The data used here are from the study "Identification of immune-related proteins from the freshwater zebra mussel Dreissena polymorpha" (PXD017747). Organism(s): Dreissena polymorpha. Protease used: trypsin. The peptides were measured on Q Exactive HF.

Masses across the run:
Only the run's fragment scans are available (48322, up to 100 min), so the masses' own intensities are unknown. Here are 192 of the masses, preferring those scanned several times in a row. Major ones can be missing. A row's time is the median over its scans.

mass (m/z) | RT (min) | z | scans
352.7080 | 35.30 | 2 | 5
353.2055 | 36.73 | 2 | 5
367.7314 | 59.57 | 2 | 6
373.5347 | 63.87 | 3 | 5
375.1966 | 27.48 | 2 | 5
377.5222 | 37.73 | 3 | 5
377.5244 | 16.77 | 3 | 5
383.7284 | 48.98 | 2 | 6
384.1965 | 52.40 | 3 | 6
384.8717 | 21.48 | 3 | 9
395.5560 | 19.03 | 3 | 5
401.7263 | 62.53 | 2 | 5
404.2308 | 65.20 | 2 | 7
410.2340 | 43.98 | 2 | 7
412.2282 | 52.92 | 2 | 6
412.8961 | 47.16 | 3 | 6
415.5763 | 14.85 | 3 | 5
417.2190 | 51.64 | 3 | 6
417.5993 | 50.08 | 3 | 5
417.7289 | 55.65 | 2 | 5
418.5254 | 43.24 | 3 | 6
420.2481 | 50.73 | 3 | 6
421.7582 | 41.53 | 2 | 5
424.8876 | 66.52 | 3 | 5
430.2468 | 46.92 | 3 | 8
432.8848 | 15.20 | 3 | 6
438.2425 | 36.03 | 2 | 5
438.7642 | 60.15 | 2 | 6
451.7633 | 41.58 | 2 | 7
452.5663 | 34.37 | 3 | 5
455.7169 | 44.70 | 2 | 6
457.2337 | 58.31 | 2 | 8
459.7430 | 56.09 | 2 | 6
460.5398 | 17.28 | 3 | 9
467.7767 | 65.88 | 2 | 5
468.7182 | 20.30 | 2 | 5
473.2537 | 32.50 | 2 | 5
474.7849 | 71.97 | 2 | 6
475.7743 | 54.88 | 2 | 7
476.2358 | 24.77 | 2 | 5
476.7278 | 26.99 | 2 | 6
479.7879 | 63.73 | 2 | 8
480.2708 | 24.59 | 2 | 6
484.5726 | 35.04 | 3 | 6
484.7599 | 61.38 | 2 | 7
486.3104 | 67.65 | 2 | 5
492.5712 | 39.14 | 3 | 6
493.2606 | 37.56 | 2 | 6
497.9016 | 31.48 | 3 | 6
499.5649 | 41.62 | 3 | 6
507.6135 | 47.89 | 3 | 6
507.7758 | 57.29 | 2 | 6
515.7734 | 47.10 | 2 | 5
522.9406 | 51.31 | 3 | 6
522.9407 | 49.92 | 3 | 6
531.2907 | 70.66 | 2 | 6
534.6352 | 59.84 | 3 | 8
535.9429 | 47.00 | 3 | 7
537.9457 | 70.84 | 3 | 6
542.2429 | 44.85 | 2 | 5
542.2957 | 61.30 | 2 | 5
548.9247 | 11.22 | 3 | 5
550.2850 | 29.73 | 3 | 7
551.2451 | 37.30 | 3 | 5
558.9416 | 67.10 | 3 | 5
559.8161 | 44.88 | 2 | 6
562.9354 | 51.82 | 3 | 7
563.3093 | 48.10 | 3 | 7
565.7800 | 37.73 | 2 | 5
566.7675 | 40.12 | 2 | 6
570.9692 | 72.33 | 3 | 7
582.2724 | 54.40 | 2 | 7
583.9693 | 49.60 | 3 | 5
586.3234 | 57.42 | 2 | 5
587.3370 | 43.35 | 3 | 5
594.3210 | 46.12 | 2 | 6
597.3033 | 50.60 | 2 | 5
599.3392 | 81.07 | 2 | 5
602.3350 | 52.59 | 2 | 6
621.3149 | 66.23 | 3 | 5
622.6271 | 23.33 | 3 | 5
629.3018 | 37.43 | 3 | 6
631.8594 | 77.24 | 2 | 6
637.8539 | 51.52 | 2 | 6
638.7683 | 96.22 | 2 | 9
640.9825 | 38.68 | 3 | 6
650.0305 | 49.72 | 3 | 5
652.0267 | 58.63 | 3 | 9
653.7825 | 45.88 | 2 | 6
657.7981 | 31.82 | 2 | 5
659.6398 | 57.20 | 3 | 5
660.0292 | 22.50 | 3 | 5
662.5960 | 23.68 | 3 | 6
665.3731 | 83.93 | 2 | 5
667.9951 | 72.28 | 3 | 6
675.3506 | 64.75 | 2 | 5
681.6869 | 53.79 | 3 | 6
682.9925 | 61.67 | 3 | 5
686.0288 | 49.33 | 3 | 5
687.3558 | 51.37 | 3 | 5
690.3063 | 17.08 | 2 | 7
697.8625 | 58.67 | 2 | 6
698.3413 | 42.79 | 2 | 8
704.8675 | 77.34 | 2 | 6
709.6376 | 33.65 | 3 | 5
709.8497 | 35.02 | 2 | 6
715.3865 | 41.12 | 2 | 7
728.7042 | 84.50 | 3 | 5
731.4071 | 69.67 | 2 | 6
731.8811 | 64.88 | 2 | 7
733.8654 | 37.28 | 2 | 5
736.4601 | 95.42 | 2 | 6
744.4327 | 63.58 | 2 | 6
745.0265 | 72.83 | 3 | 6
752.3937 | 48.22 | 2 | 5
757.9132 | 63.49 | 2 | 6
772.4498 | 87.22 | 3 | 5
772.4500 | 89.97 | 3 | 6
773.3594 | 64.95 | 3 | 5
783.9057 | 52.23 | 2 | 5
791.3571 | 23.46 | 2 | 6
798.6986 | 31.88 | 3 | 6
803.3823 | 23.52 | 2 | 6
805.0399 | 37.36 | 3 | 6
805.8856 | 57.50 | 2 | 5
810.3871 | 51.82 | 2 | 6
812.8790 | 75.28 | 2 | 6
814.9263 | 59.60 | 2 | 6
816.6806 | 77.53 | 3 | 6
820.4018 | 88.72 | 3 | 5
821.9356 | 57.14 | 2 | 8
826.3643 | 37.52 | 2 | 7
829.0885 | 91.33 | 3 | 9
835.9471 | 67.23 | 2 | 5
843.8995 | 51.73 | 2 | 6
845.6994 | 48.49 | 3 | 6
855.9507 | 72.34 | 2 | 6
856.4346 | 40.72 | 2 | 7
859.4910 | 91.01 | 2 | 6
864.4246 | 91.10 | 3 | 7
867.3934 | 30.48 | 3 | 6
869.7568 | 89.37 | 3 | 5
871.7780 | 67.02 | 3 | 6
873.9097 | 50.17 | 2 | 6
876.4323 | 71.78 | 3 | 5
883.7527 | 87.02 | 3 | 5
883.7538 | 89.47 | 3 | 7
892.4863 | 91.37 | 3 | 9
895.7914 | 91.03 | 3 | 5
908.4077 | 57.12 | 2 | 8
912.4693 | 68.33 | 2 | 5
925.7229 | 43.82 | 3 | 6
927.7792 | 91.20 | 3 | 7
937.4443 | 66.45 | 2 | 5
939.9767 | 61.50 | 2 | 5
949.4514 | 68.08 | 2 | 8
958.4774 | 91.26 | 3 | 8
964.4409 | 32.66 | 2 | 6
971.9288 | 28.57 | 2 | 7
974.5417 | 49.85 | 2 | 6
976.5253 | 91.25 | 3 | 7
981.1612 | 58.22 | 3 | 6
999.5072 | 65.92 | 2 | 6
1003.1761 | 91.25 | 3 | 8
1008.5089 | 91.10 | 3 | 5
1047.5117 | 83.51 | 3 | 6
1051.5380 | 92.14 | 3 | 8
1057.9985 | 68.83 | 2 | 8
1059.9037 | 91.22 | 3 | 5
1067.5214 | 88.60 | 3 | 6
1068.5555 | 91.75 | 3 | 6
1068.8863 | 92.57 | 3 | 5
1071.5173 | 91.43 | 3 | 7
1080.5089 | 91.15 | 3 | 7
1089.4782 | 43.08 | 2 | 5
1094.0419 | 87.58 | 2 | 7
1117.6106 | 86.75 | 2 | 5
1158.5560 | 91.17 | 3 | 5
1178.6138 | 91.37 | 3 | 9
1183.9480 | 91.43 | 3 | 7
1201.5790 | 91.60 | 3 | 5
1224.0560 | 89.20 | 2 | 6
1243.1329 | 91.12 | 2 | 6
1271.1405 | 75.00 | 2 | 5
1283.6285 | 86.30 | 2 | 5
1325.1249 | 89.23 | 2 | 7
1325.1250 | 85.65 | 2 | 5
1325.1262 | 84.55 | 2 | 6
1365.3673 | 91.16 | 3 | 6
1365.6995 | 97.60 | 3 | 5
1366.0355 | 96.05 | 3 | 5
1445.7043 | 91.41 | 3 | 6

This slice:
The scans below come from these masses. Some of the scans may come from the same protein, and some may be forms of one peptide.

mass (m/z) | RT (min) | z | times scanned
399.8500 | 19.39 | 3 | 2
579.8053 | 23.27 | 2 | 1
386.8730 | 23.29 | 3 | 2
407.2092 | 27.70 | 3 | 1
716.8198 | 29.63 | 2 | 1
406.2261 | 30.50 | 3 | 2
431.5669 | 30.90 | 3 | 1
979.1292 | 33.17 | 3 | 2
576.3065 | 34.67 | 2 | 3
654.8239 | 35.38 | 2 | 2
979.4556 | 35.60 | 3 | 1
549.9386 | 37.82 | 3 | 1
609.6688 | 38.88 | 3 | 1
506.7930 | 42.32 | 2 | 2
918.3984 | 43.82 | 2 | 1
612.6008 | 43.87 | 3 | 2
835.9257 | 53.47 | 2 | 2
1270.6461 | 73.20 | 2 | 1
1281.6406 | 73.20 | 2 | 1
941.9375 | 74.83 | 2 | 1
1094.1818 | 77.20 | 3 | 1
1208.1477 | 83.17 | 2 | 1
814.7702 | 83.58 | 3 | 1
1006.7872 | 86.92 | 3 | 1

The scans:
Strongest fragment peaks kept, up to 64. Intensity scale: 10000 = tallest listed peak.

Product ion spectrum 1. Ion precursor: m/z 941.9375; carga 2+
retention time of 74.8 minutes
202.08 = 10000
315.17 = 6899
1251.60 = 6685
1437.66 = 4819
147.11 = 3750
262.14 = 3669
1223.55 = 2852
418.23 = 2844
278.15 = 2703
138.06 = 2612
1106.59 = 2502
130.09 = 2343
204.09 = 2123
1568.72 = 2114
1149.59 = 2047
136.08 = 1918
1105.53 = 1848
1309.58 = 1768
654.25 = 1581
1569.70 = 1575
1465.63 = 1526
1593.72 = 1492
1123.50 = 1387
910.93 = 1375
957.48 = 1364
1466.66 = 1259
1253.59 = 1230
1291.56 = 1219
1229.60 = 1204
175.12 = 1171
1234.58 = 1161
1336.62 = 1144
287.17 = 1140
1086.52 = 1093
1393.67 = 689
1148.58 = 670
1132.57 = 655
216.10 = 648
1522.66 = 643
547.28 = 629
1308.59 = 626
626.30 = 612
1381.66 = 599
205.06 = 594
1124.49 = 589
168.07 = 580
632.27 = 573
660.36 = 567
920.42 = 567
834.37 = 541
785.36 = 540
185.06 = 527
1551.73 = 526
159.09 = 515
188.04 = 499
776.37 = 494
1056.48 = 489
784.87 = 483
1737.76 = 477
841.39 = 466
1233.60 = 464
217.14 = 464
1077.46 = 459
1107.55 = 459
Fragment matches: 147.11 y1 | 262.14 y2 | 418.23 y4 | 547.28 y5 | 660.36 y6 | 1132.57 y10 | 1229.60 y11 | 1437.66 y13 | 1568.72 y14 | 784.87 y14^2 | 841.39 y15^2 | 202.08 b2 | 315.17 b3 | 654.25 b6 | 1336.62 b12 | 1465.63 b13 | 1522.66 b14 | 130.09 y1-NH3 | 185.06 b2-NH3 | 287.17 a3 | 785.36 y14^2 iso1
Hits:
* SNLMGEPVNC[Carbamidomethyl]VLEGVDK + a sodium ion in place of a proton (+21.982 Da) (site open) - 0.90

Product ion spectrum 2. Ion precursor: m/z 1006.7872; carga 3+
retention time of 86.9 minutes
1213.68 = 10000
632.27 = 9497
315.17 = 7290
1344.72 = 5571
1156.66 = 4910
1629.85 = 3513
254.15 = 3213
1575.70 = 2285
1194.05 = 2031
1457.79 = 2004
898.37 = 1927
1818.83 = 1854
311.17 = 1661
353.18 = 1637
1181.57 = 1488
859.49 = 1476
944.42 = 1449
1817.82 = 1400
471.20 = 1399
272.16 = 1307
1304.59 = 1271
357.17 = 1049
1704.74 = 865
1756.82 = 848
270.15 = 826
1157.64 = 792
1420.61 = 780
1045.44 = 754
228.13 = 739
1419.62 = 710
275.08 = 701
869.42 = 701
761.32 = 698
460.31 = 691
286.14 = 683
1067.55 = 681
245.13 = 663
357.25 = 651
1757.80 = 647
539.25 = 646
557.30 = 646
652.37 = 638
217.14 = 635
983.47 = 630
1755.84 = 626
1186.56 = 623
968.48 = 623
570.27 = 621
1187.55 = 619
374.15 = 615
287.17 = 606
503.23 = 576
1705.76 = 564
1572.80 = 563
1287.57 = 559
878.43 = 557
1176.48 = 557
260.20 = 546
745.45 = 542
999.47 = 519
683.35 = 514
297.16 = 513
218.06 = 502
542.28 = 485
Fragment matches: 761.32 y7 | 898.37 y8 | 1045.44 y9 | 1176.48 y10 | 1304.59 y11 | 1419.62 y12 | 1575.70 y14 | 1704.74 y15 | 1817.82 y16 | 315.17 b3 | 503.23 b5 | 632.27 b6 | 1194.05 b21^2 | 297.16 b3-H2O | 287.17 a3 | 275.08 int(GC[Carbamidomethyl]G) | 286.14 int(EGV) | 311.17 int(PVN) | 374.15 int(VNC[Carbamidomethyl]) | 471.20 int(PVNC[Carbamidomethyl]) | 570.27 int(PVNC[Carbamidomethyl]V) | 683.35 int(PVNC[Carbamidomethyl]VL) | 1818.83 y16 iso1
Hits:
* SNLMGEPVNC[Carbamidomethyl]VLEGVDKMFHEPIGC[Carbamidomethyl]GE - 0.99

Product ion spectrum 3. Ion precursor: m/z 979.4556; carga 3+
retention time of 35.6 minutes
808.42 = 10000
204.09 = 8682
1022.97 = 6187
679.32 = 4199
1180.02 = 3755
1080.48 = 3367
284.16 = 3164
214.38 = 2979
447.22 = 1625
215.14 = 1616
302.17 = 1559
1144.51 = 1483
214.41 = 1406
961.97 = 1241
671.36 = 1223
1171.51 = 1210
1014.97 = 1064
Fragment matches: 671.36 y5 | 808.42 y6 | 679.32 y10^2 | 1022.97 y17^2 | 1080.48 y18^2 | 1144.51 y19^2 | 1180.02 y20^2 | 215.14 b2 | 302.17 b3 | 1171.51 y20-NH3^2 | 284.16 b3-H2O | 447.22 b4-H2O
Hits:
* TLSYIAQN[Deamidated]NKEGSGDYRDDHPVYHR - 0.80
* TLSYIAQNN[Deamidated]KEGSGDYRDDHPVYHR - 0.05
Too few site-determining ions to place the modification firmly.

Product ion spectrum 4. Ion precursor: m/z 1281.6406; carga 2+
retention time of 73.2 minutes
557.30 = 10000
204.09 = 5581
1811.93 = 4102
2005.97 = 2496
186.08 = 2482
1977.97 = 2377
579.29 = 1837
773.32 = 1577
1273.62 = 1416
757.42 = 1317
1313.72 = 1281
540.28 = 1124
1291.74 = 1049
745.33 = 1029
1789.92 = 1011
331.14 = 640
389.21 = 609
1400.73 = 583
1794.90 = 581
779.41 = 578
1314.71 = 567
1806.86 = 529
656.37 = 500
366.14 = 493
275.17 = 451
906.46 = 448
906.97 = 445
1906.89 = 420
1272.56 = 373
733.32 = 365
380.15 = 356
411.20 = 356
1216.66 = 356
Fragment matches: -
Hits: unidentified

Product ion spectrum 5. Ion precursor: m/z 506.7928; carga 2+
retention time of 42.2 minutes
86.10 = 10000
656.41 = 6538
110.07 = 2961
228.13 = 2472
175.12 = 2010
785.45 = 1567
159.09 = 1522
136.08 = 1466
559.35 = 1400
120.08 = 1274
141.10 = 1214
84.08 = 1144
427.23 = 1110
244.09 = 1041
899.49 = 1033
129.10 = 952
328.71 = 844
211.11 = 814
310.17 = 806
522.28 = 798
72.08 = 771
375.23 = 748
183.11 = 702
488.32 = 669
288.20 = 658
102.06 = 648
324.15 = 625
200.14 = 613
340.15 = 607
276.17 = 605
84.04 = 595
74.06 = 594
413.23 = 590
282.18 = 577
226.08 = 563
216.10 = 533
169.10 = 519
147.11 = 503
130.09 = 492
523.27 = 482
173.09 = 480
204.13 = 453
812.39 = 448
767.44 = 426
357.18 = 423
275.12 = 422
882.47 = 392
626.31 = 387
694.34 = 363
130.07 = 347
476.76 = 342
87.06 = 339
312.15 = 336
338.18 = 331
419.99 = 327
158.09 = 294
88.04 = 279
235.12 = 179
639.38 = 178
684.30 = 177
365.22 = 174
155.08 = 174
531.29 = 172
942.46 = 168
Fragment matches: 175.12 y1 | 276.17 y2 | 375.23 y3 | 488.32 y4 | 559.35 y5 | 656.41 y6 | 328.71 y6^2 | 785.45 y7 | 899.49 y8 | 228.13 b2 | 357.18 b3 | 158.09 y1-NH3 | 639.38 y6-NH3 | 767.44 y7-H2O | 882.47 y8-NH3 | 211.11 b2-NH3 | 340.15 b3-NH3 | 200.14 a2 | 141.10 int(PA-CO) | 169.10 int(PA) | 216.10 int(NE-CO) | 226.08 int(NE-H2O) | 244.09 int(NE) | 282.18 int(PAL) | 72.08 immonium V | 74.06 immonium T | 84.04 immonium E-H2O | 86.10 immonium L/I | 87.06 immonium N | 102.06 immonium E
Hits:
* INEPALVTR - 0.99

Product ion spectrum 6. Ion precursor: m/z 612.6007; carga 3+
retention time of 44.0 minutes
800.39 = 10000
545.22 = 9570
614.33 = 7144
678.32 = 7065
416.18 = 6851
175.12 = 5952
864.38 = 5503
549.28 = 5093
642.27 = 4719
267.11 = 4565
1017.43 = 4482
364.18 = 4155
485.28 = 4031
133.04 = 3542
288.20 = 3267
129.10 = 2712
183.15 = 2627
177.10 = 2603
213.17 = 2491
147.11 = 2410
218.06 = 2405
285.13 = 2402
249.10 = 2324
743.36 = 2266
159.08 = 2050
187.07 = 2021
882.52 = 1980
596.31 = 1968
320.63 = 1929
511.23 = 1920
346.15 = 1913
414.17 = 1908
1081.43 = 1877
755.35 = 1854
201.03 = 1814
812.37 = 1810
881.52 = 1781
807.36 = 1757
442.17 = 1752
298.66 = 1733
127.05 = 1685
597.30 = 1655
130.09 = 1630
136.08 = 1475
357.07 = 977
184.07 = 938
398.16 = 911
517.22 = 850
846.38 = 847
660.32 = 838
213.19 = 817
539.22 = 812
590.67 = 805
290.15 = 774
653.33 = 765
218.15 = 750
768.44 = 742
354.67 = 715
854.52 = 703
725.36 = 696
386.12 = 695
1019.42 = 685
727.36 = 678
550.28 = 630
Fragment matches: 175.12 y1 | 288.20 y2 | 549.28 y4 | 678.32 y5 | 807.36 y6 | 864.38 y7 | 1081.43 y9 | 416.18 b3 | 545.22 b4 | 642.27 b5 | 755.35 b6 | 812.37 b7 | 485.28 y4-CH4SO | 614.33 y5-CH4SO | 743.36 y6-CH4SO | 800.39 y7-CH4SO | 846.38 y7-H2O | 1017.43 y9-CH4SO | 398.16 b3-H2O | 517.22 a4 | 727.36 a6 | 414.17 int(FHE) | 511.23 int(FHEP) | 133.04 immonium C(cam)
Hits:
* MFHEPIGC[Carbamidomethyl]GEQ[Deamidated]NM[Oxidation]LR - 0.80
* MFHEPIGC[Carbamidomethyl]GEQ[Deamidated]NM[Oxidation]IR - 0.15
These differ only by I and L, which have the same mass.

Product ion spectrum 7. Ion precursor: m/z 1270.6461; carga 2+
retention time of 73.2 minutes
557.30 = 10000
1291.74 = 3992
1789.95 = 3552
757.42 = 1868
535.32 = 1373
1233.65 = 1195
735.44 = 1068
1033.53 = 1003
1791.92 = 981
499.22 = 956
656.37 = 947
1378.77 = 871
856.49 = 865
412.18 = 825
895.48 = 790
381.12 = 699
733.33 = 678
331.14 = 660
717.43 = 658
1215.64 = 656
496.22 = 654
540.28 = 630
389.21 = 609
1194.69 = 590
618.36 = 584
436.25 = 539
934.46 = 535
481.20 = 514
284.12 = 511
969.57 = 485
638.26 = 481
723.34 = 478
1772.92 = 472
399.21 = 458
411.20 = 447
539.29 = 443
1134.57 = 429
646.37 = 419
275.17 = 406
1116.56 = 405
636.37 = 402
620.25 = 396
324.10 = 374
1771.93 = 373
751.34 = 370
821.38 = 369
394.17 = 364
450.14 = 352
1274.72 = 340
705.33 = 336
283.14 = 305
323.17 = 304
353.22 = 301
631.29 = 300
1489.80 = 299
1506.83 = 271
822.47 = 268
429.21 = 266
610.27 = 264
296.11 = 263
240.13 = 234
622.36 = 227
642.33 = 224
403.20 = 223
Fragment matches: 275.17 y3 | 389.21 y4 | 557.30 y6 | 656.37 y7 | 757.42 y8 | 856.49 y9 | 969.57 y10 | 1194.69 y12 | 1291.74 y13 | 646.37 y13^2 | 1378.77 y14 | 1506.83 y15 | 1789.95 y18 | 895.48 y18^2 | 331.14 b3 | 638.26 b6 | 751.34 b7 | 540.28 y6-NH3 | 1274.72 y13-NH3 | 1489.80 y15-NH3 | 1771.93 y18-H2O | 1772.92 y18-NH3 | 620.25 b6-H2O | 733.33 b7-H2O | 610.27 a6 | 723.34 a7 | 283.14 int(PAN) | 284.12 int(PGE) | 296.11 int(C[Carbamidomethyl]Y-CO) | 323.17 int(PPQ) | 324.10 int(C[Carbamidomethyl]Y) | 381.12 int(C[Carbamidomethyl]YG) | 411.20 int(PANGA) | 412.18 int(PGEQ) | 436.25 int(PPQL) | 499.22 int(PGEQS) | 535.32 int(PPQLV) | 636.37 int(PPQLVT)
Hits:
* GLC[Carbamidomethyl]YGSLPGEQSPPQLVTVPANGAK - 0.99

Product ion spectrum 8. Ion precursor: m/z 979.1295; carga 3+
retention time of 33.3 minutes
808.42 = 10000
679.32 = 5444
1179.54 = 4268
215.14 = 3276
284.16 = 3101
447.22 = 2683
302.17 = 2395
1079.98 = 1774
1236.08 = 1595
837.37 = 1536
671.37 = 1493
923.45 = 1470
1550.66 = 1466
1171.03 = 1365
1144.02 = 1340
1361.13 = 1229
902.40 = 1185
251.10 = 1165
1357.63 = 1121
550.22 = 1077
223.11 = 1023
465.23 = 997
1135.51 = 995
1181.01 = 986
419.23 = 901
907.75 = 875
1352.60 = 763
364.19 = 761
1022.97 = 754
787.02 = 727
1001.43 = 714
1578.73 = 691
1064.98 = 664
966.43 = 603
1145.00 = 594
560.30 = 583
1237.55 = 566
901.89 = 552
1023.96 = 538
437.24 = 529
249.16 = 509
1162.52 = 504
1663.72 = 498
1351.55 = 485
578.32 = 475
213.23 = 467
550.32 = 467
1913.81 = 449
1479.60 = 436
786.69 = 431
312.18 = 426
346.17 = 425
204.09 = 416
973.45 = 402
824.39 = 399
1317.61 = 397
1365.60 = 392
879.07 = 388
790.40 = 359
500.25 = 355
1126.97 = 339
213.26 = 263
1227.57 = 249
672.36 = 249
Fragment matches: 312.18 y2 | 671.37 y5 | 808.42 y6 | 923.45 y7 | 1357.63 y10 | 679.32 y10^2 | 837.37 y14^2 | 901.89 y15^2 | 1022.97 y17^2 | 1079.98 y18^2 | 1144.02 y19^2 | 1179.54 y20^2 | 1236.08 y21^2 | 1317.61 y22^2 | 1361.13 y23^2 | 907.75 y23^3 | 215.14 b2 | 302.17 b3 | 465.23 b4 | 578.32 b5 | 1578.73 b15 | 1135.51 y19-NH3^2 | 1171.03 y20-NH3^2 | 1227.57 y21-NH3^2 | 1352.60 y23-NH3^2 | 284.16 b3-H2O | 447.22 b4-H2O | 560.30 b5-H2O | 437.24 a4 | 550.32 a5 | 973.45 precursor-NH3^3 | 223.11 int(SY-CO) | 251.10 int(SY) | 346.17 int(LSY-H2O) | 364.19 int(LSY) | 550.22 int(DYRD) | 902.40 y15^2 iso1
Hits:
* TLSYIAQNNKEGSGDYRDDHPVYHR - 0.99

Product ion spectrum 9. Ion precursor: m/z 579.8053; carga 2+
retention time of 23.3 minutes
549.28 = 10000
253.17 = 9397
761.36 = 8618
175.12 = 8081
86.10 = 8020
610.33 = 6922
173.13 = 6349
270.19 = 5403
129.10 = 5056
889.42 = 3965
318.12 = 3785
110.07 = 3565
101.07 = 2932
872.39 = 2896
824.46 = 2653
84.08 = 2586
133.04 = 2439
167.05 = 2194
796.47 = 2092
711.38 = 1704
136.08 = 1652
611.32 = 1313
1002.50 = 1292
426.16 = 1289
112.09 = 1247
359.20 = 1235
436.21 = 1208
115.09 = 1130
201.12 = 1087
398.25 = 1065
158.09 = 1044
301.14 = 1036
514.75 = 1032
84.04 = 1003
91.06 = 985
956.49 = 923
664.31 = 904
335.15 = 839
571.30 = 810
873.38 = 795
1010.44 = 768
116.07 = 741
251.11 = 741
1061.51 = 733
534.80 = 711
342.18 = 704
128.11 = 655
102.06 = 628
Fragment matches: 175.12 y1 | 335.15 y2 | 549.28 y4 | 664.31 y5 | 761.36 y6 | 889.42 y7 | 270.19 b2 | 398.25 b3 | 610.33 b5 | 711.38 b6 | 824.46 b7 | 158.09 y1-NH3 | 318.12 y2-NH3 | 872.39 y7-NH3 | 436.21 y7-H2O^2 | 514.75 y8-NH3^2 | 253.17 b2-NH3 | 796.47 a7 | 571.30 precursor-NH3^2 | 84.04 immonium Q-NH3 | 86.10 immonium L/I | 101.07 immonium Q | 112.09 immonium R-NH3 | 133.04 immonium C(cam)
Hits:
* LRQPDTIC[Carbamidomethyl]R - 0.99

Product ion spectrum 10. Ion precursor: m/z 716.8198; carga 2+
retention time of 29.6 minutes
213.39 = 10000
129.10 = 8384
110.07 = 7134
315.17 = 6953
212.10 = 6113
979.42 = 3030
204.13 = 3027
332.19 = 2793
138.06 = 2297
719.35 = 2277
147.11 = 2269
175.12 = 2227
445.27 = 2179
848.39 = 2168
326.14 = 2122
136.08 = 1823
Fragment matches: 147.11 y1 | 204.13 y2 | 332.19 y3 | 445.27 y4 | 719.35 y6 | 848.39 y7 | 979.42 y8 | 212.10 b2 | 326.14 b3 | 129.10 y1-H2O | 315.17 y3-NH3
Hits:
* PNNQMENC[Carbamidomethyl]IQGK - 0.99

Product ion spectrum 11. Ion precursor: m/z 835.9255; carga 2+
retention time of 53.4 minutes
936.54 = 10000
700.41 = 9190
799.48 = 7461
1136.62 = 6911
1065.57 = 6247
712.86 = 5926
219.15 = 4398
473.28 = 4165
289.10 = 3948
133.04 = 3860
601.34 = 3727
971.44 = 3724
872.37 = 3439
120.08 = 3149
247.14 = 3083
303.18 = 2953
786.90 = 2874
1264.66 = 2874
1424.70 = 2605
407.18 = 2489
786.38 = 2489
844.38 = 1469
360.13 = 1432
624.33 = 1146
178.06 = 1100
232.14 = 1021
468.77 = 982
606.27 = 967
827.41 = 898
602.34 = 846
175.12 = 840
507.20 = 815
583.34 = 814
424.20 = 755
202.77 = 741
Fragment matches: 175.12 y1 | 232.14 y2 | 303.18 y3 | 473.28 y5 | 601.34 y6 | 700.41 y7 | 799.48 y8 | 936.54 y9 | 468.77 y9^2 | 1065.57 y10 | 1136.62 y11 | 1264.66 y12 | 1424.70 y13 | 712.86 y13^2 | 786.38 y14^2 | 247.14 b2 | 407.18 b3 | 606.27 b5 | 872.37 b7 | 971.44 b8 | 624.33 y12-NH3^2 | 219.15 a2 | 844.38 a7 | 827.41 precursor-NH3^2 | 289.10 int(C[Carbamidomethyl]Q) | 360.13 int(C[Carbamidomethyl]QA) | 507.20 int(FC[Carbamidomethyl]QA) | 120.08 immonium F | 133.04 immonium C(cam)
Hits:
* VFC[Carbamidomethyl]QAEHVVQGIAGR - 0.99

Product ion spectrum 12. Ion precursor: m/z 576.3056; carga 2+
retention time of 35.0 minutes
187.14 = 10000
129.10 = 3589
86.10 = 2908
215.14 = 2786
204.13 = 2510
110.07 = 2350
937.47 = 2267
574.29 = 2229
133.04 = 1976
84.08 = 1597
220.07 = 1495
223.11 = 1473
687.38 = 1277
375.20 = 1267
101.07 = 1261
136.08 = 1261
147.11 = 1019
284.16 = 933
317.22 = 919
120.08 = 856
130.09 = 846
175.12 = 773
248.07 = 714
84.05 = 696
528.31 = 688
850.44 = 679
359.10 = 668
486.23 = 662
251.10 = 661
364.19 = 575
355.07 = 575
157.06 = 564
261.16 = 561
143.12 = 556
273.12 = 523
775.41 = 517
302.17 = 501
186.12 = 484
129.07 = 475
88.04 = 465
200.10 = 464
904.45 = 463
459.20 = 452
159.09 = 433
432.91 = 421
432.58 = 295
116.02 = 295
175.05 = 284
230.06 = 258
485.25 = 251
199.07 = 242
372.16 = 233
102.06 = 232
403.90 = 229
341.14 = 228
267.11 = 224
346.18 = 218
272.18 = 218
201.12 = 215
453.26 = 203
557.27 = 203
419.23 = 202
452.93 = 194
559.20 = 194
Fragment matches: 147.11 y1 | 261.16 y2 | 375.20 y3 | 574.29 y5 | 687.38 y6 | 850.44 y7 | 937.47 y8 | 215.14 b2 | 302.17 b3 | 129.10 y1-H2O | 130.09 y1-NH3 | 485.25 y4-H2O | 486.23 y4-NH3 | 557.27 y5-NH3 | 284.16 b3-H2O | 187.14 a2 | 200.10 int(AQ) | 201.12 int(LS) | 223.11 int(SY-CO) | 251.10 int(SY) | 346.18 int(LSY-H2O) | 364.19 int(LSY) | 84.05 immonium Q-NH3 | 84.08 immonium K-NH3 | 86.10 immonium L/I | 101.07 immonium Q | 136.08 immonium Y
Hits:
* TLSYIAQNNK - 0.99

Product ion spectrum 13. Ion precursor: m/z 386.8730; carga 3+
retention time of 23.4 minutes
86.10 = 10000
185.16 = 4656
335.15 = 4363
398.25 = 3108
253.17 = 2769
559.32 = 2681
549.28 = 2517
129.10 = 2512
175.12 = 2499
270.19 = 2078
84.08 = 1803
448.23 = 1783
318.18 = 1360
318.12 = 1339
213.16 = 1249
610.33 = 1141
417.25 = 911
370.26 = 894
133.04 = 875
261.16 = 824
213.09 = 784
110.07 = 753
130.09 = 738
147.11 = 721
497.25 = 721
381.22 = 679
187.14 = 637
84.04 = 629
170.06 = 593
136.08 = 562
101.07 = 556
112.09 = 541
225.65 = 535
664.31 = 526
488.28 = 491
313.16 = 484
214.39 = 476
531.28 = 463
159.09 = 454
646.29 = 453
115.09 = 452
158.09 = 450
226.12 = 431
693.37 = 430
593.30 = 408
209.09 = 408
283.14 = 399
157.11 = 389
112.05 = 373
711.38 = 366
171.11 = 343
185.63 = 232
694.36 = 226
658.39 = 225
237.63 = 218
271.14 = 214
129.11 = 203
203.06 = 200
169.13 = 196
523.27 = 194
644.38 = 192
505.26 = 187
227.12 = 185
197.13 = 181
Same neutral mass as scan 9, in a different charge state and at about the same time. The peaks in common include that scan's b2, b3, b5, b6, y1, y2, y4 and y5.
Fragment matches: 175.12 y1 | 335.15 y2 | 448.23 y3 | 549.28 y4 | 664.31 y5 | 523.27 y8^2 | 270.19 b2 | 398.25 b3 | 610.33 b5 | 711.38 b6 | 157.11 y1-H2O | 158.09 y1-NH3 | 318.12 y2-NH3 | 646.29 y5-H2O | 253.17 b2-NH3 | 381.22 b3-NH3 | 593.30 b5-NH3 | 693.37 b6-H2O | 370.26 a3 | 213.09 int(PD) | 226.12 int(QP) | 497.25 int(RQPD) | 84.04 immonium Q-NH3 | 86.10 immonium L/I | 101.07 immonium Q | 112.09 immonium R-NH3 | 129.11 immonium R | 133.04 immonium C(cam)
Hits:
* LRQPDTIC[Carbamidomethyl]R - 0.99
Likely also present: LVAAVGNK, charge 2, m/z 386.24; its peaks: 147.11 y1 | 213.16 b2 | 261.16 y2 | 318.18 y3 | 488.28 y5 | 559.32 y6 | 658.39 y7

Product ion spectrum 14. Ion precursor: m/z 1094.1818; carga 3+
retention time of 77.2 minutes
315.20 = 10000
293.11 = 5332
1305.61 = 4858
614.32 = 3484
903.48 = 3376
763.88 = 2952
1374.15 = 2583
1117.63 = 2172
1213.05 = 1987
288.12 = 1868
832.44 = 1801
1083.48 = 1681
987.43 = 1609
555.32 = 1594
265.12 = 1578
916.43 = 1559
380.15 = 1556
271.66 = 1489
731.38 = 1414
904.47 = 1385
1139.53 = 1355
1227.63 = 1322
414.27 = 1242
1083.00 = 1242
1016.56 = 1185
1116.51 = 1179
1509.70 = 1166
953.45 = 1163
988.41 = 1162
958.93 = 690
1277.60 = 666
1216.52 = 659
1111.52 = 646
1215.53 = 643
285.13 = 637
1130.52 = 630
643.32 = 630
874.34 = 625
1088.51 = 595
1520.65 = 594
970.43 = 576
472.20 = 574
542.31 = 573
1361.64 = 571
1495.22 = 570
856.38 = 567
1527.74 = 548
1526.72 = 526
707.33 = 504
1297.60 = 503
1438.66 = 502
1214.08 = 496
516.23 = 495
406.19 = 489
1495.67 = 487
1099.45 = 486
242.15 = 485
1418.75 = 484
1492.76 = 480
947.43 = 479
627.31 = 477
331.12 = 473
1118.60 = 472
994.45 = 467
Fragment matches: 542.31 y4 | 271.66 y4^2 | 1227.63 y9 | 614.32 y9^2 | 1526.72 y12 | 763.88 y12^2 | 958.93 y15^2 | 1083.00 y17^2 | 1139.53 y18^2 | 1213.05 y19^2 | 1305.61 y21^2 | 1374.15 y22^2 | 293.11 b2 | 406.19 b3 | 1111.52 y8-NH3 | 1509.70 y12-NH3 | 1130.52 y18-H2O^2 | 265.12 a2 | 1088.51 precursor-NH3^3
Hits:
* YEIQHGQFLTFTC[Carbamidomethyl]EPSDVFYFEPNRR - 0.40

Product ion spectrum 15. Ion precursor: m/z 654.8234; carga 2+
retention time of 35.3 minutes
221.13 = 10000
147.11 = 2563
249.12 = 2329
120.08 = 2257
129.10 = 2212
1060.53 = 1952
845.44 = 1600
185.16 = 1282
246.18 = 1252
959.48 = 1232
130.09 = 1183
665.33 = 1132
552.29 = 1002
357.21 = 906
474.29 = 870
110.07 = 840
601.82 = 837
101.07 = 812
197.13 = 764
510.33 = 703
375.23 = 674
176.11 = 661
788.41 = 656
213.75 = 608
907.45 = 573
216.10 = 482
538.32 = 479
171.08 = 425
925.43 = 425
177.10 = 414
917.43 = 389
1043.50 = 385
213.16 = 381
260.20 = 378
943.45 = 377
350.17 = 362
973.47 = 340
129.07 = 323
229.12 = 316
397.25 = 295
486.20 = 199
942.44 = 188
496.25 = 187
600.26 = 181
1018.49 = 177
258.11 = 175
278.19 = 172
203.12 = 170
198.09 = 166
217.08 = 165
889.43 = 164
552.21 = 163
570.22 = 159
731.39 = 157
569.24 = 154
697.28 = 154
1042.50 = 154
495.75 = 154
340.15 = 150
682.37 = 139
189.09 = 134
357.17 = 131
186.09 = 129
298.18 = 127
Fragment matches: 147.11 y1 | 246.18 y2 | 375.23 y3 | 474.29 y4 | 731.39 y6 | 788.41 y7 | 845.44 y8 | 959.48 y9 | 1060.53 y10 | 249.12 b2 | 350.17 b3 | 129.10 y1-H2O | 130.09 y1-NH3 | 357.21 y3-H2O | 942.44 y9-NH3 | 1042.50 y10-H2O | 1043.50 y10-NH3 | 221.13 a2 | 186.09 int(GQ) | 198.09 int(TN-H2O) | 216.10 int(TN) | 229.12 int(EV) | 258.11 int(QE) | 101.07 immonium Q | 120.08 immonium F
Hits:
* TFTNGGQEVEVK - 0.99

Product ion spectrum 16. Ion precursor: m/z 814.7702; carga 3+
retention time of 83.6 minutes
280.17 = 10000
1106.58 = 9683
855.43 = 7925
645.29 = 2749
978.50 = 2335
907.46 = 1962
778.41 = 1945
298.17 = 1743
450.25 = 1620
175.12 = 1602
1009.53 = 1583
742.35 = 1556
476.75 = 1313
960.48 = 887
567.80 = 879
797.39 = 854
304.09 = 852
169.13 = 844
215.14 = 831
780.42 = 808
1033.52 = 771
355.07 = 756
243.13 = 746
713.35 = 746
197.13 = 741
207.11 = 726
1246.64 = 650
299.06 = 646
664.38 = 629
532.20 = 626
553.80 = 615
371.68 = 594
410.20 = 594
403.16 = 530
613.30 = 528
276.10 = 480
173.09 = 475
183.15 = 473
Fragment matches: 780.42 y7 | 1009.53 y10 | 1106.58 y11 | 553.80 y11^2 | 304.09 b2 | 403.16 b3 | 645.29 b5 | 742.35 b6 | 855.43 b7 | 1033.52 b9-H2O | 276.10 a2 | 169.13 int(PV-CO) | 173.09 int(TA) | 197.13 int(PV) | 215.14 int(EL-CO) | 243.13 int(EL) | 280.17 int(PVT-H2O) | 298.17 int(PVT)
Hits:
* [Carbamyl]-MEVELPLPVTALPGTATANAYIK - 0.40

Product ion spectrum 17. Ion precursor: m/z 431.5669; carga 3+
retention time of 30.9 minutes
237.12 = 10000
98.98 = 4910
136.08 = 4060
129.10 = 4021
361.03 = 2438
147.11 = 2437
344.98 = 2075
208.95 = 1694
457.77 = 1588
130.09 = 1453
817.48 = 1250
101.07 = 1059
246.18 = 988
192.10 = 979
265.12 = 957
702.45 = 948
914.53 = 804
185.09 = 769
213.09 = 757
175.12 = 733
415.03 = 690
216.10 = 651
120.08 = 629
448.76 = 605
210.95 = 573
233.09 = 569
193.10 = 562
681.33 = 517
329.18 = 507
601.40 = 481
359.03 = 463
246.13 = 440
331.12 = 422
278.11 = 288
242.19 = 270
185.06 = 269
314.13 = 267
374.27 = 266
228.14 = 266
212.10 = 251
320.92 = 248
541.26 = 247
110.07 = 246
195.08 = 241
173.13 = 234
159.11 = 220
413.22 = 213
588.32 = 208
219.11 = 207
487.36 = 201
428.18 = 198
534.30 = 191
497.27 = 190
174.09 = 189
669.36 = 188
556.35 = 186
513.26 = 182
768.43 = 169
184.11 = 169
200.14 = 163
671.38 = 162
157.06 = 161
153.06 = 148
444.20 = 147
Fragment matches: 147.11 y1 | 246.18 y2 | 374.27 y3 | 487.36 y4 | 601.40 y5 | 702.45 y6 | 817.48 y7 | 914.53 y8 | 457.77 y8^2 | 265.12 b2 | 129.10 y1-H2O | 130.09 y1-NH3 | 448.76 y8-H2O^2 | 237.12 a2 | 184.11 int(NP-CO) | 185.09 int(PD-CO) | 200.14 int(NL-CO) | 212.10 int(NP) | 213.09 int(PD) | 216.10 int(TN) | 228.14 int(NL) | 242.19 int(LK) | 278.11 int(YN) | 314.13 int(PDT) | 329.18 int(TNL) | 331.12 int(DTN) | 428.18 int(NPDT) | 541.26 int(PDTNL) | 136.08 immonium Y
Hits:
* TYNPDTNLKVK - 0.99

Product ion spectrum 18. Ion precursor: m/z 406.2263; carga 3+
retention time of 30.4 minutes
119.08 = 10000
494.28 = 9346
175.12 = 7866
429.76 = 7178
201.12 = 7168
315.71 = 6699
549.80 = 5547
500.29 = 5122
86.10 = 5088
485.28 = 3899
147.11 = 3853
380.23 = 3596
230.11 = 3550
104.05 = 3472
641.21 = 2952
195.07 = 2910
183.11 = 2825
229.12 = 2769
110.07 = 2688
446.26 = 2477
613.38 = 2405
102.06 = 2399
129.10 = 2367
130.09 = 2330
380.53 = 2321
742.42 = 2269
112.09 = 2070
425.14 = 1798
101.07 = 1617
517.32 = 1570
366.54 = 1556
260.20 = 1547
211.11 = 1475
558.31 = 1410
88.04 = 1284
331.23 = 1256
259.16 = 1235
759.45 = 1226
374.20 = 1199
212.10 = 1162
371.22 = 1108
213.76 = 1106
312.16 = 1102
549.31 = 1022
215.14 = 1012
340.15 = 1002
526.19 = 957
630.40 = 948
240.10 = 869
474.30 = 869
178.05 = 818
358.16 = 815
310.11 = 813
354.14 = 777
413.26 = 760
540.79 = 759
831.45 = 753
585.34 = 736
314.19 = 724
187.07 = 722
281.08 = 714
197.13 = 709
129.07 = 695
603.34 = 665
Fragment matches: 175.12 y1 | 517.32 y4 | 259.16 y4^2 | 630.40 y5 | 315.71 y5^2 | 759.45 y6 | 380.23 y6^2 | 429.76 y7^2 | 494.28 y8^2 | 558.31 y9^2 | 230.11 b2 | 314.19 y2-NH3 | 413.26 y3-NH3 | 500.29 y4-NH3 | 613.38 y5-NH3 | 742.42 y6-NH3 | 371.22 y6-H2O^2 | 485.28 y8-H2O^2 | 549.31 y9-H2O^2 | 549.80 y9-NH3^2 | 212.10 b2-H2O | 183.11 int(LS-H2O) | 201.12 int(LS) | 211.11 int(EV-H2O) | 229.12 int(EV) | 340.15 int(EVE-H2O) | 358.16 int(EVE) | 86.10 immonium L/I | 101.07 immonium Q | 102.06 immonium E | 112.09 immonium R-NH3
Hits:
* TQEVELSVRR - 0.50
* TQEVEISVRR - 0.50
These differ only by I and L, which have the same mass.

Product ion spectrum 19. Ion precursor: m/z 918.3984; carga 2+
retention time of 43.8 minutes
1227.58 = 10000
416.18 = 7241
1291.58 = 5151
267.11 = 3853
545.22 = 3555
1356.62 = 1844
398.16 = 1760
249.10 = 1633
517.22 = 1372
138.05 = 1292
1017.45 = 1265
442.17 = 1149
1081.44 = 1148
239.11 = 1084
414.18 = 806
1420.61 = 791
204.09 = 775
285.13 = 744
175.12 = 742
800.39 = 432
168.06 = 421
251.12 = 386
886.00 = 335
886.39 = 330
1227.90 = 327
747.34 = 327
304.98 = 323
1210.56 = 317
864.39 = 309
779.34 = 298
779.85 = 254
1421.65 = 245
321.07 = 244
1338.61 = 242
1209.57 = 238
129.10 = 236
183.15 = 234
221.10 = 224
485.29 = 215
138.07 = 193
Fragment matches: 175.12 y1 | 864.39 y7 | 1081.44 y9 | 1291.58 y11 | 1420.61 y12 | 779.34 y13^2 | 416.18 b3 | 545.22 b4 | 800.39 y7-CH4SO | 1017.45 y9-CH4SO | 1227.58 y11-CH4SO | 1356.62 y12-CH4SO | 398.16 b3-H2O | 251.12 a2 | 517.22 a4 | 239.11 int(HE-CO) | 249.10 int(HE-H2O) | 267.11 int(HE) | 285.13 int(FH) | 414.18 int(FHE)
Hits:
* MFHEPIGC[Carbamidomethyl]GEQN[Deamidated]M[Oxidation]LR - 0.50
* MFHEPIGC[Carbamidomethyl]GEQ[Deamidated]NM[Oxidation]LR - 0.30
* MFHEPIGC[Carbamidomethyl]GEQ[Deamidated]NM[Oxidation]IR - 0.05

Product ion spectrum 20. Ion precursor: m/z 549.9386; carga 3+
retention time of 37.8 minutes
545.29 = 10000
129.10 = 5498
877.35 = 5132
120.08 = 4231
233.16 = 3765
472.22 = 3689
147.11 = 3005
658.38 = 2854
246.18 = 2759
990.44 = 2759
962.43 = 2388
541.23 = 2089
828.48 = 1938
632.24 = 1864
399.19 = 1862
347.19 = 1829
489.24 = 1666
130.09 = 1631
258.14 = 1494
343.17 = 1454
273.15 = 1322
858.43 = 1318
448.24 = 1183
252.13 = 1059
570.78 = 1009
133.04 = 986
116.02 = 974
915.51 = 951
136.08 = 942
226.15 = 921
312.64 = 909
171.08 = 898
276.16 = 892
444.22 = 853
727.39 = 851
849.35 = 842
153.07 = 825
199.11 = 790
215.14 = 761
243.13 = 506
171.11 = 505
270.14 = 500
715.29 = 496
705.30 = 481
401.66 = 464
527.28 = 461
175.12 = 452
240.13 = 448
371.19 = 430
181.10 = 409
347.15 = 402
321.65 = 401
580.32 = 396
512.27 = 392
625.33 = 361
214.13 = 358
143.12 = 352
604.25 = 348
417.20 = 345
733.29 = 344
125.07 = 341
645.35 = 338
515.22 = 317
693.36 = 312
Fragment matches: 147.11 y1 | 276.16 y2 | 347.19 y3 | 448.24 y4 | 545.29 y5 | 273.15 y5^2 | 658.38 y6 | 828.48 y8 | 915.51 y9 | 214.13 b2 | 343.17 b3 | 472.22 b4 | 632.24 b5 | 733.29 b6 | 877.35 b8 | 990.44 b9 | 129.10 y1-H2O | 130.09 y1-NH3 | 258.14 y2-H2O | 527.28 y5-H2O | 715.29 b6-H2O | 401.66 b7-H2O^2 | 444.22 a4 | 604.25 a5 | 705.30 a6 | 849.35 a8 | 962.43 a9 | 143.12 int(GL-CO) | 171.11 int(GL) | 181.10 int(PT-H2O) | 199.11 int(PT) | 252.13 int(PTA-H2O) | 270.14 int(PTA) | 399.19 int(PTAE) | 133.04 immonium C(cam)
Hits:
* RGEEC[Carbamidomethyl]TSGLLPTAEK - 0.99

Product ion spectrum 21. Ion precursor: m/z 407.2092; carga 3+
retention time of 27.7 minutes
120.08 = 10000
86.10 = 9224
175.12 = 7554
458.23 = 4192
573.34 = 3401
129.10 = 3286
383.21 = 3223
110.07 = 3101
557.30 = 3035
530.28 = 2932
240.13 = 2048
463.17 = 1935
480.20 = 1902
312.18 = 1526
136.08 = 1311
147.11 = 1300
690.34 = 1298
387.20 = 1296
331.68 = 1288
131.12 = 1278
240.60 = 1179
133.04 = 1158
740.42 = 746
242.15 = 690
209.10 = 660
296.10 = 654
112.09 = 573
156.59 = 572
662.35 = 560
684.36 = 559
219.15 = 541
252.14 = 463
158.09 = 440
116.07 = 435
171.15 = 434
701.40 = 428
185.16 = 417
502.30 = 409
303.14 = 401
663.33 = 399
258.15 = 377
Fragment matches: 175.12 y1 | 312.18 y2 | 156.59 y2^2 | 383.21 y3 | 530.28 y4 | 740.42 y6 | 480.20 b3 | 240.60 b3^2 | 690.34 b5 | 158.09 y1-NH3 | 463.17 b3-NH3 | 133.04 a1 | 296.10 a2 | 662.35 a5 | 209.10 int(AH) | 86.10 immonium L/I | 110.07 immonium H | 112.09 immonium R-NH3 | 120.08 immonium F | 136.08 immonium Y
Hits:
* C[Carbamidomethyl]YRPLFAHR - 0.99

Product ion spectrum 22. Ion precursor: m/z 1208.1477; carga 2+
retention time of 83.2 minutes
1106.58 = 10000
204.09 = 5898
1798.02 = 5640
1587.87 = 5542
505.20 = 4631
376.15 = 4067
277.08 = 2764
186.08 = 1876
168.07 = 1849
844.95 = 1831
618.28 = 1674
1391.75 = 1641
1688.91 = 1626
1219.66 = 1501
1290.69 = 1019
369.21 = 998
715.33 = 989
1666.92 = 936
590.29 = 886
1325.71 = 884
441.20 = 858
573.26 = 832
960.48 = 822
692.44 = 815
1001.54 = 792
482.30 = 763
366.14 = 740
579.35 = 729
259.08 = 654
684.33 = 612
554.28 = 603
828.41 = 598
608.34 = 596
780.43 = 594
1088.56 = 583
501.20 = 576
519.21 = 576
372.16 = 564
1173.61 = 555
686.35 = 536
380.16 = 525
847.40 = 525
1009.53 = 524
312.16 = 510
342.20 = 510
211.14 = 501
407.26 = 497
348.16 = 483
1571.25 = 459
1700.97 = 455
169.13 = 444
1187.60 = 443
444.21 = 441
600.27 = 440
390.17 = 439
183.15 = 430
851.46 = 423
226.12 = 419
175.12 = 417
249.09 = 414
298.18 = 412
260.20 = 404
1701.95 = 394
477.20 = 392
Fragment matches: 260.20 y2 | 608.34 y5 | 780.43 y7 | 851.46 y8 | 1009.53 y10 | 1106.58 y11 | 1219.66 y12 | 1290.69 y13 | 1391.75 y14 | 1587.87 y16 | 1700.97 y17 | 1798.02 y18 | 277.08 b2 | 376.15 b3 | 505.20 b4 | 618.28 b5 | 715.33 b6 | 828.41 b7 | 1088.56 y11-H2O | 259.08 b2-H2O | 312.16 b3-CH4SO | 441.20 b4-CH4SO | 554.28 b5-CH4SO | 600.27 b5-H2O | 249.09 a2 | 348.16 a3 | 477.20 a4 | 590.29 a5 | 183.15 int(LP-CO) | 211.14 int(LP) | 298.18 int(PVT) | 342.20 int(VEL) | 369.21 int(PVTA) | 407.26 int(PLPV) | 482.30 int(PVTAL) | 579.35 int(PLPVTA)
Hits:
* M[Oxidation]EVELPLPVTALPGTATANAYIK - 0.99

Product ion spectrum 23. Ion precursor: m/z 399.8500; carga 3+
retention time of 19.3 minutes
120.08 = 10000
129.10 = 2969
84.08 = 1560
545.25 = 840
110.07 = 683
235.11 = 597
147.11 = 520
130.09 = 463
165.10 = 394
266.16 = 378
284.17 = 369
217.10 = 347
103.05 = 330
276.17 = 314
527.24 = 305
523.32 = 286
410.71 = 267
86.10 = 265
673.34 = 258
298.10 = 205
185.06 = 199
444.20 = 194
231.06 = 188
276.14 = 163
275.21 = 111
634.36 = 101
Fragment matches: 147.11 y1 | 284.17 y2 | 444.20 y3 | 545.25 y4 | 673.34 y5 | 410.71 y6^2 | 129.10 y1-H2O | 130.09 y1-NH3 | 266.16 y2-H2O | 527.24 y4-H2O | 235.11 a2 | 231.06 int(DD) | 276.17 int(FK) | 298.10 int(C[Carbamidomethyl]H) | 84.08 immonium K-NH3 | 110.07 immonium H | 120.08 immonium F
Hits:
* FDDFKTC[Carbamidomethyl]HK - 0.99

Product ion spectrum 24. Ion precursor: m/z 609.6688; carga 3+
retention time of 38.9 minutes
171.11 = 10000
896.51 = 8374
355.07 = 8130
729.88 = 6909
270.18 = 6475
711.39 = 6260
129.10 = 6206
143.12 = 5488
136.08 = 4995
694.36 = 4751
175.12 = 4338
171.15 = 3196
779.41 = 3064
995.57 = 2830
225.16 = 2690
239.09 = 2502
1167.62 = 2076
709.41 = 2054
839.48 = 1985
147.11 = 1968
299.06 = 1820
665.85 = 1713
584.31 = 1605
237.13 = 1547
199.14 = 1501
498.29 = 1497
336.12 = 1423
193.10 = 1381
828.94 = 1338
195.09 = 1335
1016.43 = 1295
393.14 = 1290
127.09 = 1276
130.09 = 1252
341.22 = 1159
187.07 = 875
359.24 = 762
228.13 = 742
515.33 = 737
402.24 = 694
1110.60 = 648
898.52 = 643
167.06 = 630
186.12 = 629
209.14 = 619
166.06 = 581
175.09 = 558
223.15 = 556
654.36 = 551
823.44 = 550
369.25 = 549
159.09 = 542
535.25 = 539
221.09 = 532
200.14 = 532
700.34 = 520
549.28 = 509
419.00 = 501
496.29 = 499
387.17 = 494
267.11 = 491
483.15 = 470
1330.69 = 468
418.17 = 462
Fragment matches: 175.12 y1 | 359.24 y3 | 496.29 y4 | 654.36 y6 | 711.39 y7 | 839.48 y8 | 896.51 y9 | 995.57 y10 | 498.29 y10^2 | 1110.60 y11 | 1167.62 y12 | 584.31 y12^2 | 1330.69 y13 | 665.85 y13^2 | 694.36 y14^2 | 729.88 y15^2 | 779.41 y16^2 | 828.94 y17^2 | 171.11 b2 | 270.18 b3 | 369.25 b4 | 143.12 a2 | 171.15 int(VV-CO) | 186.12 int(GK) | 199.14 int(VV) | 228.13 int(VAG) | 336.12 int(YGD) | 341.22 int(AVVA) | 393.14 int(GYGD) | 136.08 immonium Y
Hits:
* VAVVAGYGDVGKGSAHALR - 0.99

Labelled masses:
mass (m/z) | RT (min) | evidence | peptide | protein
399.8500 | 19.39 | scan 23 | FDDFKTC[Carbamidomethyl]HK | Alpha-2-macroglobulin domain-containing protein (A0A9D4DPQ8)
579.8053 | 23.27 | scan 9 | LRQPDTIC[Carbamidomethyl]R | Uncharacterized protein (A0A9D4F405)
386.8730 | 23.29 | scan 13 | LRQPDTIC[Carbamidomethyl]R | Uncharacterized protein (A0A9D4F405)
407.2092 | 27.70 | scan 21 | C[Carbamidomethyl]YRPLFAHR | Uncharacterized protein (A0A9D4F405)
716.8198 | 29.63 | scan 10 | PNNQMENC[Carbamidomethyl]IQGK | Alpha-2-macroglobulin domain-containing protein (A0A9D4DPQ8)
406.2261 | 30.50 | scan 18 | TQEVELSVRR (I or L uncertain) | Alpha-2-macroglobulin domain-containing protein (A0A9D4DPQ8)
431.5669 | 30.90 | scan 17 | TYNPDTNLKVK | Alpha-2-macroglobulin domain-containing protein (A0A9D4DPQ8)
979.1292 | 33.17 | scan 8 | TLSYIAQNNKEGSGDYRDDHPVYHR | Alpha-2-macroglobulin domain-containing protein (A0A9D4DPQ8)
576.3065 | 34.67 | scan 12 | TLSYIAQNNK | Alpha-2-macroglobulin domain-containing protein (A0A9D4DPQ8)
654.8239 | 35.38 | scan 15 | TFTNGGQEVEVK | Uncharacterized protein (A0A9D4F405)
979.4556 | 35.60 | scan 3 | TLSYIAQN[Deamidated]NKEGSGDYRDDHPVYHR (site uncertain) | Alpha-2-macroglobulin domain-containing protein (A0A9D4DPQ8)
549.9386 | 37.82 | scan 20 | RGEEC[Carbamidomethyl]TSGLLPTAEK | Uncharacterized protein (A0A9D4F405)
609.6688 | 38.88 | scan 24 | VAVVAGYGDVGKGSAHALR | Adenosylhomocysteinase (A0A9D3Y3L3)
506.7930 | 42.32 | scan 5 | INEPALVTR | Uncharacterized protein (A0A9D4F405)
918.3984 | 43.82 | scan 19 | MFHEPIGC[Carbamidomethyl]GEQN[Deamidated]M[Oxidation]LR (site uncertain) | Alpha-2-macroglobulin domain-containing protein (A0A9D4DPQ8)
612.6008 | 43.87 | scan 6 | MFHEPIGC[Carbamidomethyl]GEQ[Deamidated]NM[Oxidation]LR (I or L uncertain) | Alpha-2-macroglobulin domain-containing protein (A0A9D4DPQ8)
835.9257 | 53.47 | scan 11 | VFC[Carbamidomethyl]QAEHVVQGIAGR | Alpha-2-macroglobulin domain-containing protein (A0A9D4DPQ8)
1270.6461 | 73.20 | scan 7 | GLC[Carbamidomethyl]YGSLPGEQSPPQLVTVPANGAK | Alpha-2-macroglobulin domain-containing protein (A0A9D4DPQ8)
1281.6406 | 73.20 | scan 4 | unknown | -
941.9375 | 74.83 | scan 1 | SNLMGEPVNC[Carbamidomethyl]VLEGVDK with a sodium ion in place of a proton (+21.982 Da); the site is not settled | Alpha-2-macroglobulin domain-containing protein (A0A9D4DPQ8)
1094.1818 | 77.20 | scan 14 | YEIQHGQFLTFTC[Carbamidomethyl]EPSDVFYFEPNRR (only a guess) | -
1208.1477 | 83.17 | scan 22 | M[Oxidation]EVELPLPVTALPGTATANAYIK | Alpha-2-macroglobulin domain-containing protein (A0A9D4DPQ8)
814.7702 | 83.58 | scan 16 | [Carbamyl]-MEVELPLPVTALPGTATANAYIK (only a guess) | Alpha-2-macroglobulin domain-containing protein (A0A9D4DPQ8), if the peptide is right
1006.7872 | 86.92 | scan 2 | SNLMGEPVNC[Carbamidomethyl]VLEGVDKMFHEPIGC[Carbamidomethyl]GE | Alpha-2-macroglobulin domain-containing protein (A0A9D4DPQ8)

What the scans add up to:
- Scans 1, 2, 3, 6, 7, 8, 10, 11, 12, 17, 18, 19, 22 and 23: 12 peptides of Alpha-2-macroglobulin domain-containing protein (DPMN_187017, A0A9D4DPQ8). These scans cover residues 468-492, 548-559, 577-631, 697-711, 717-741, 773-782, 862-870 and 905-915 of its 946 residues. Scan 16 may belong here too.
- Scans 5, 9, 13, 15, 20 and 21: 5 peptides of Uncharacterized protein (DPMN_144867, A0A9D4F405). These scans cover residues 90-101, 107-124, 141-149 and 200-214 of its 250 residues.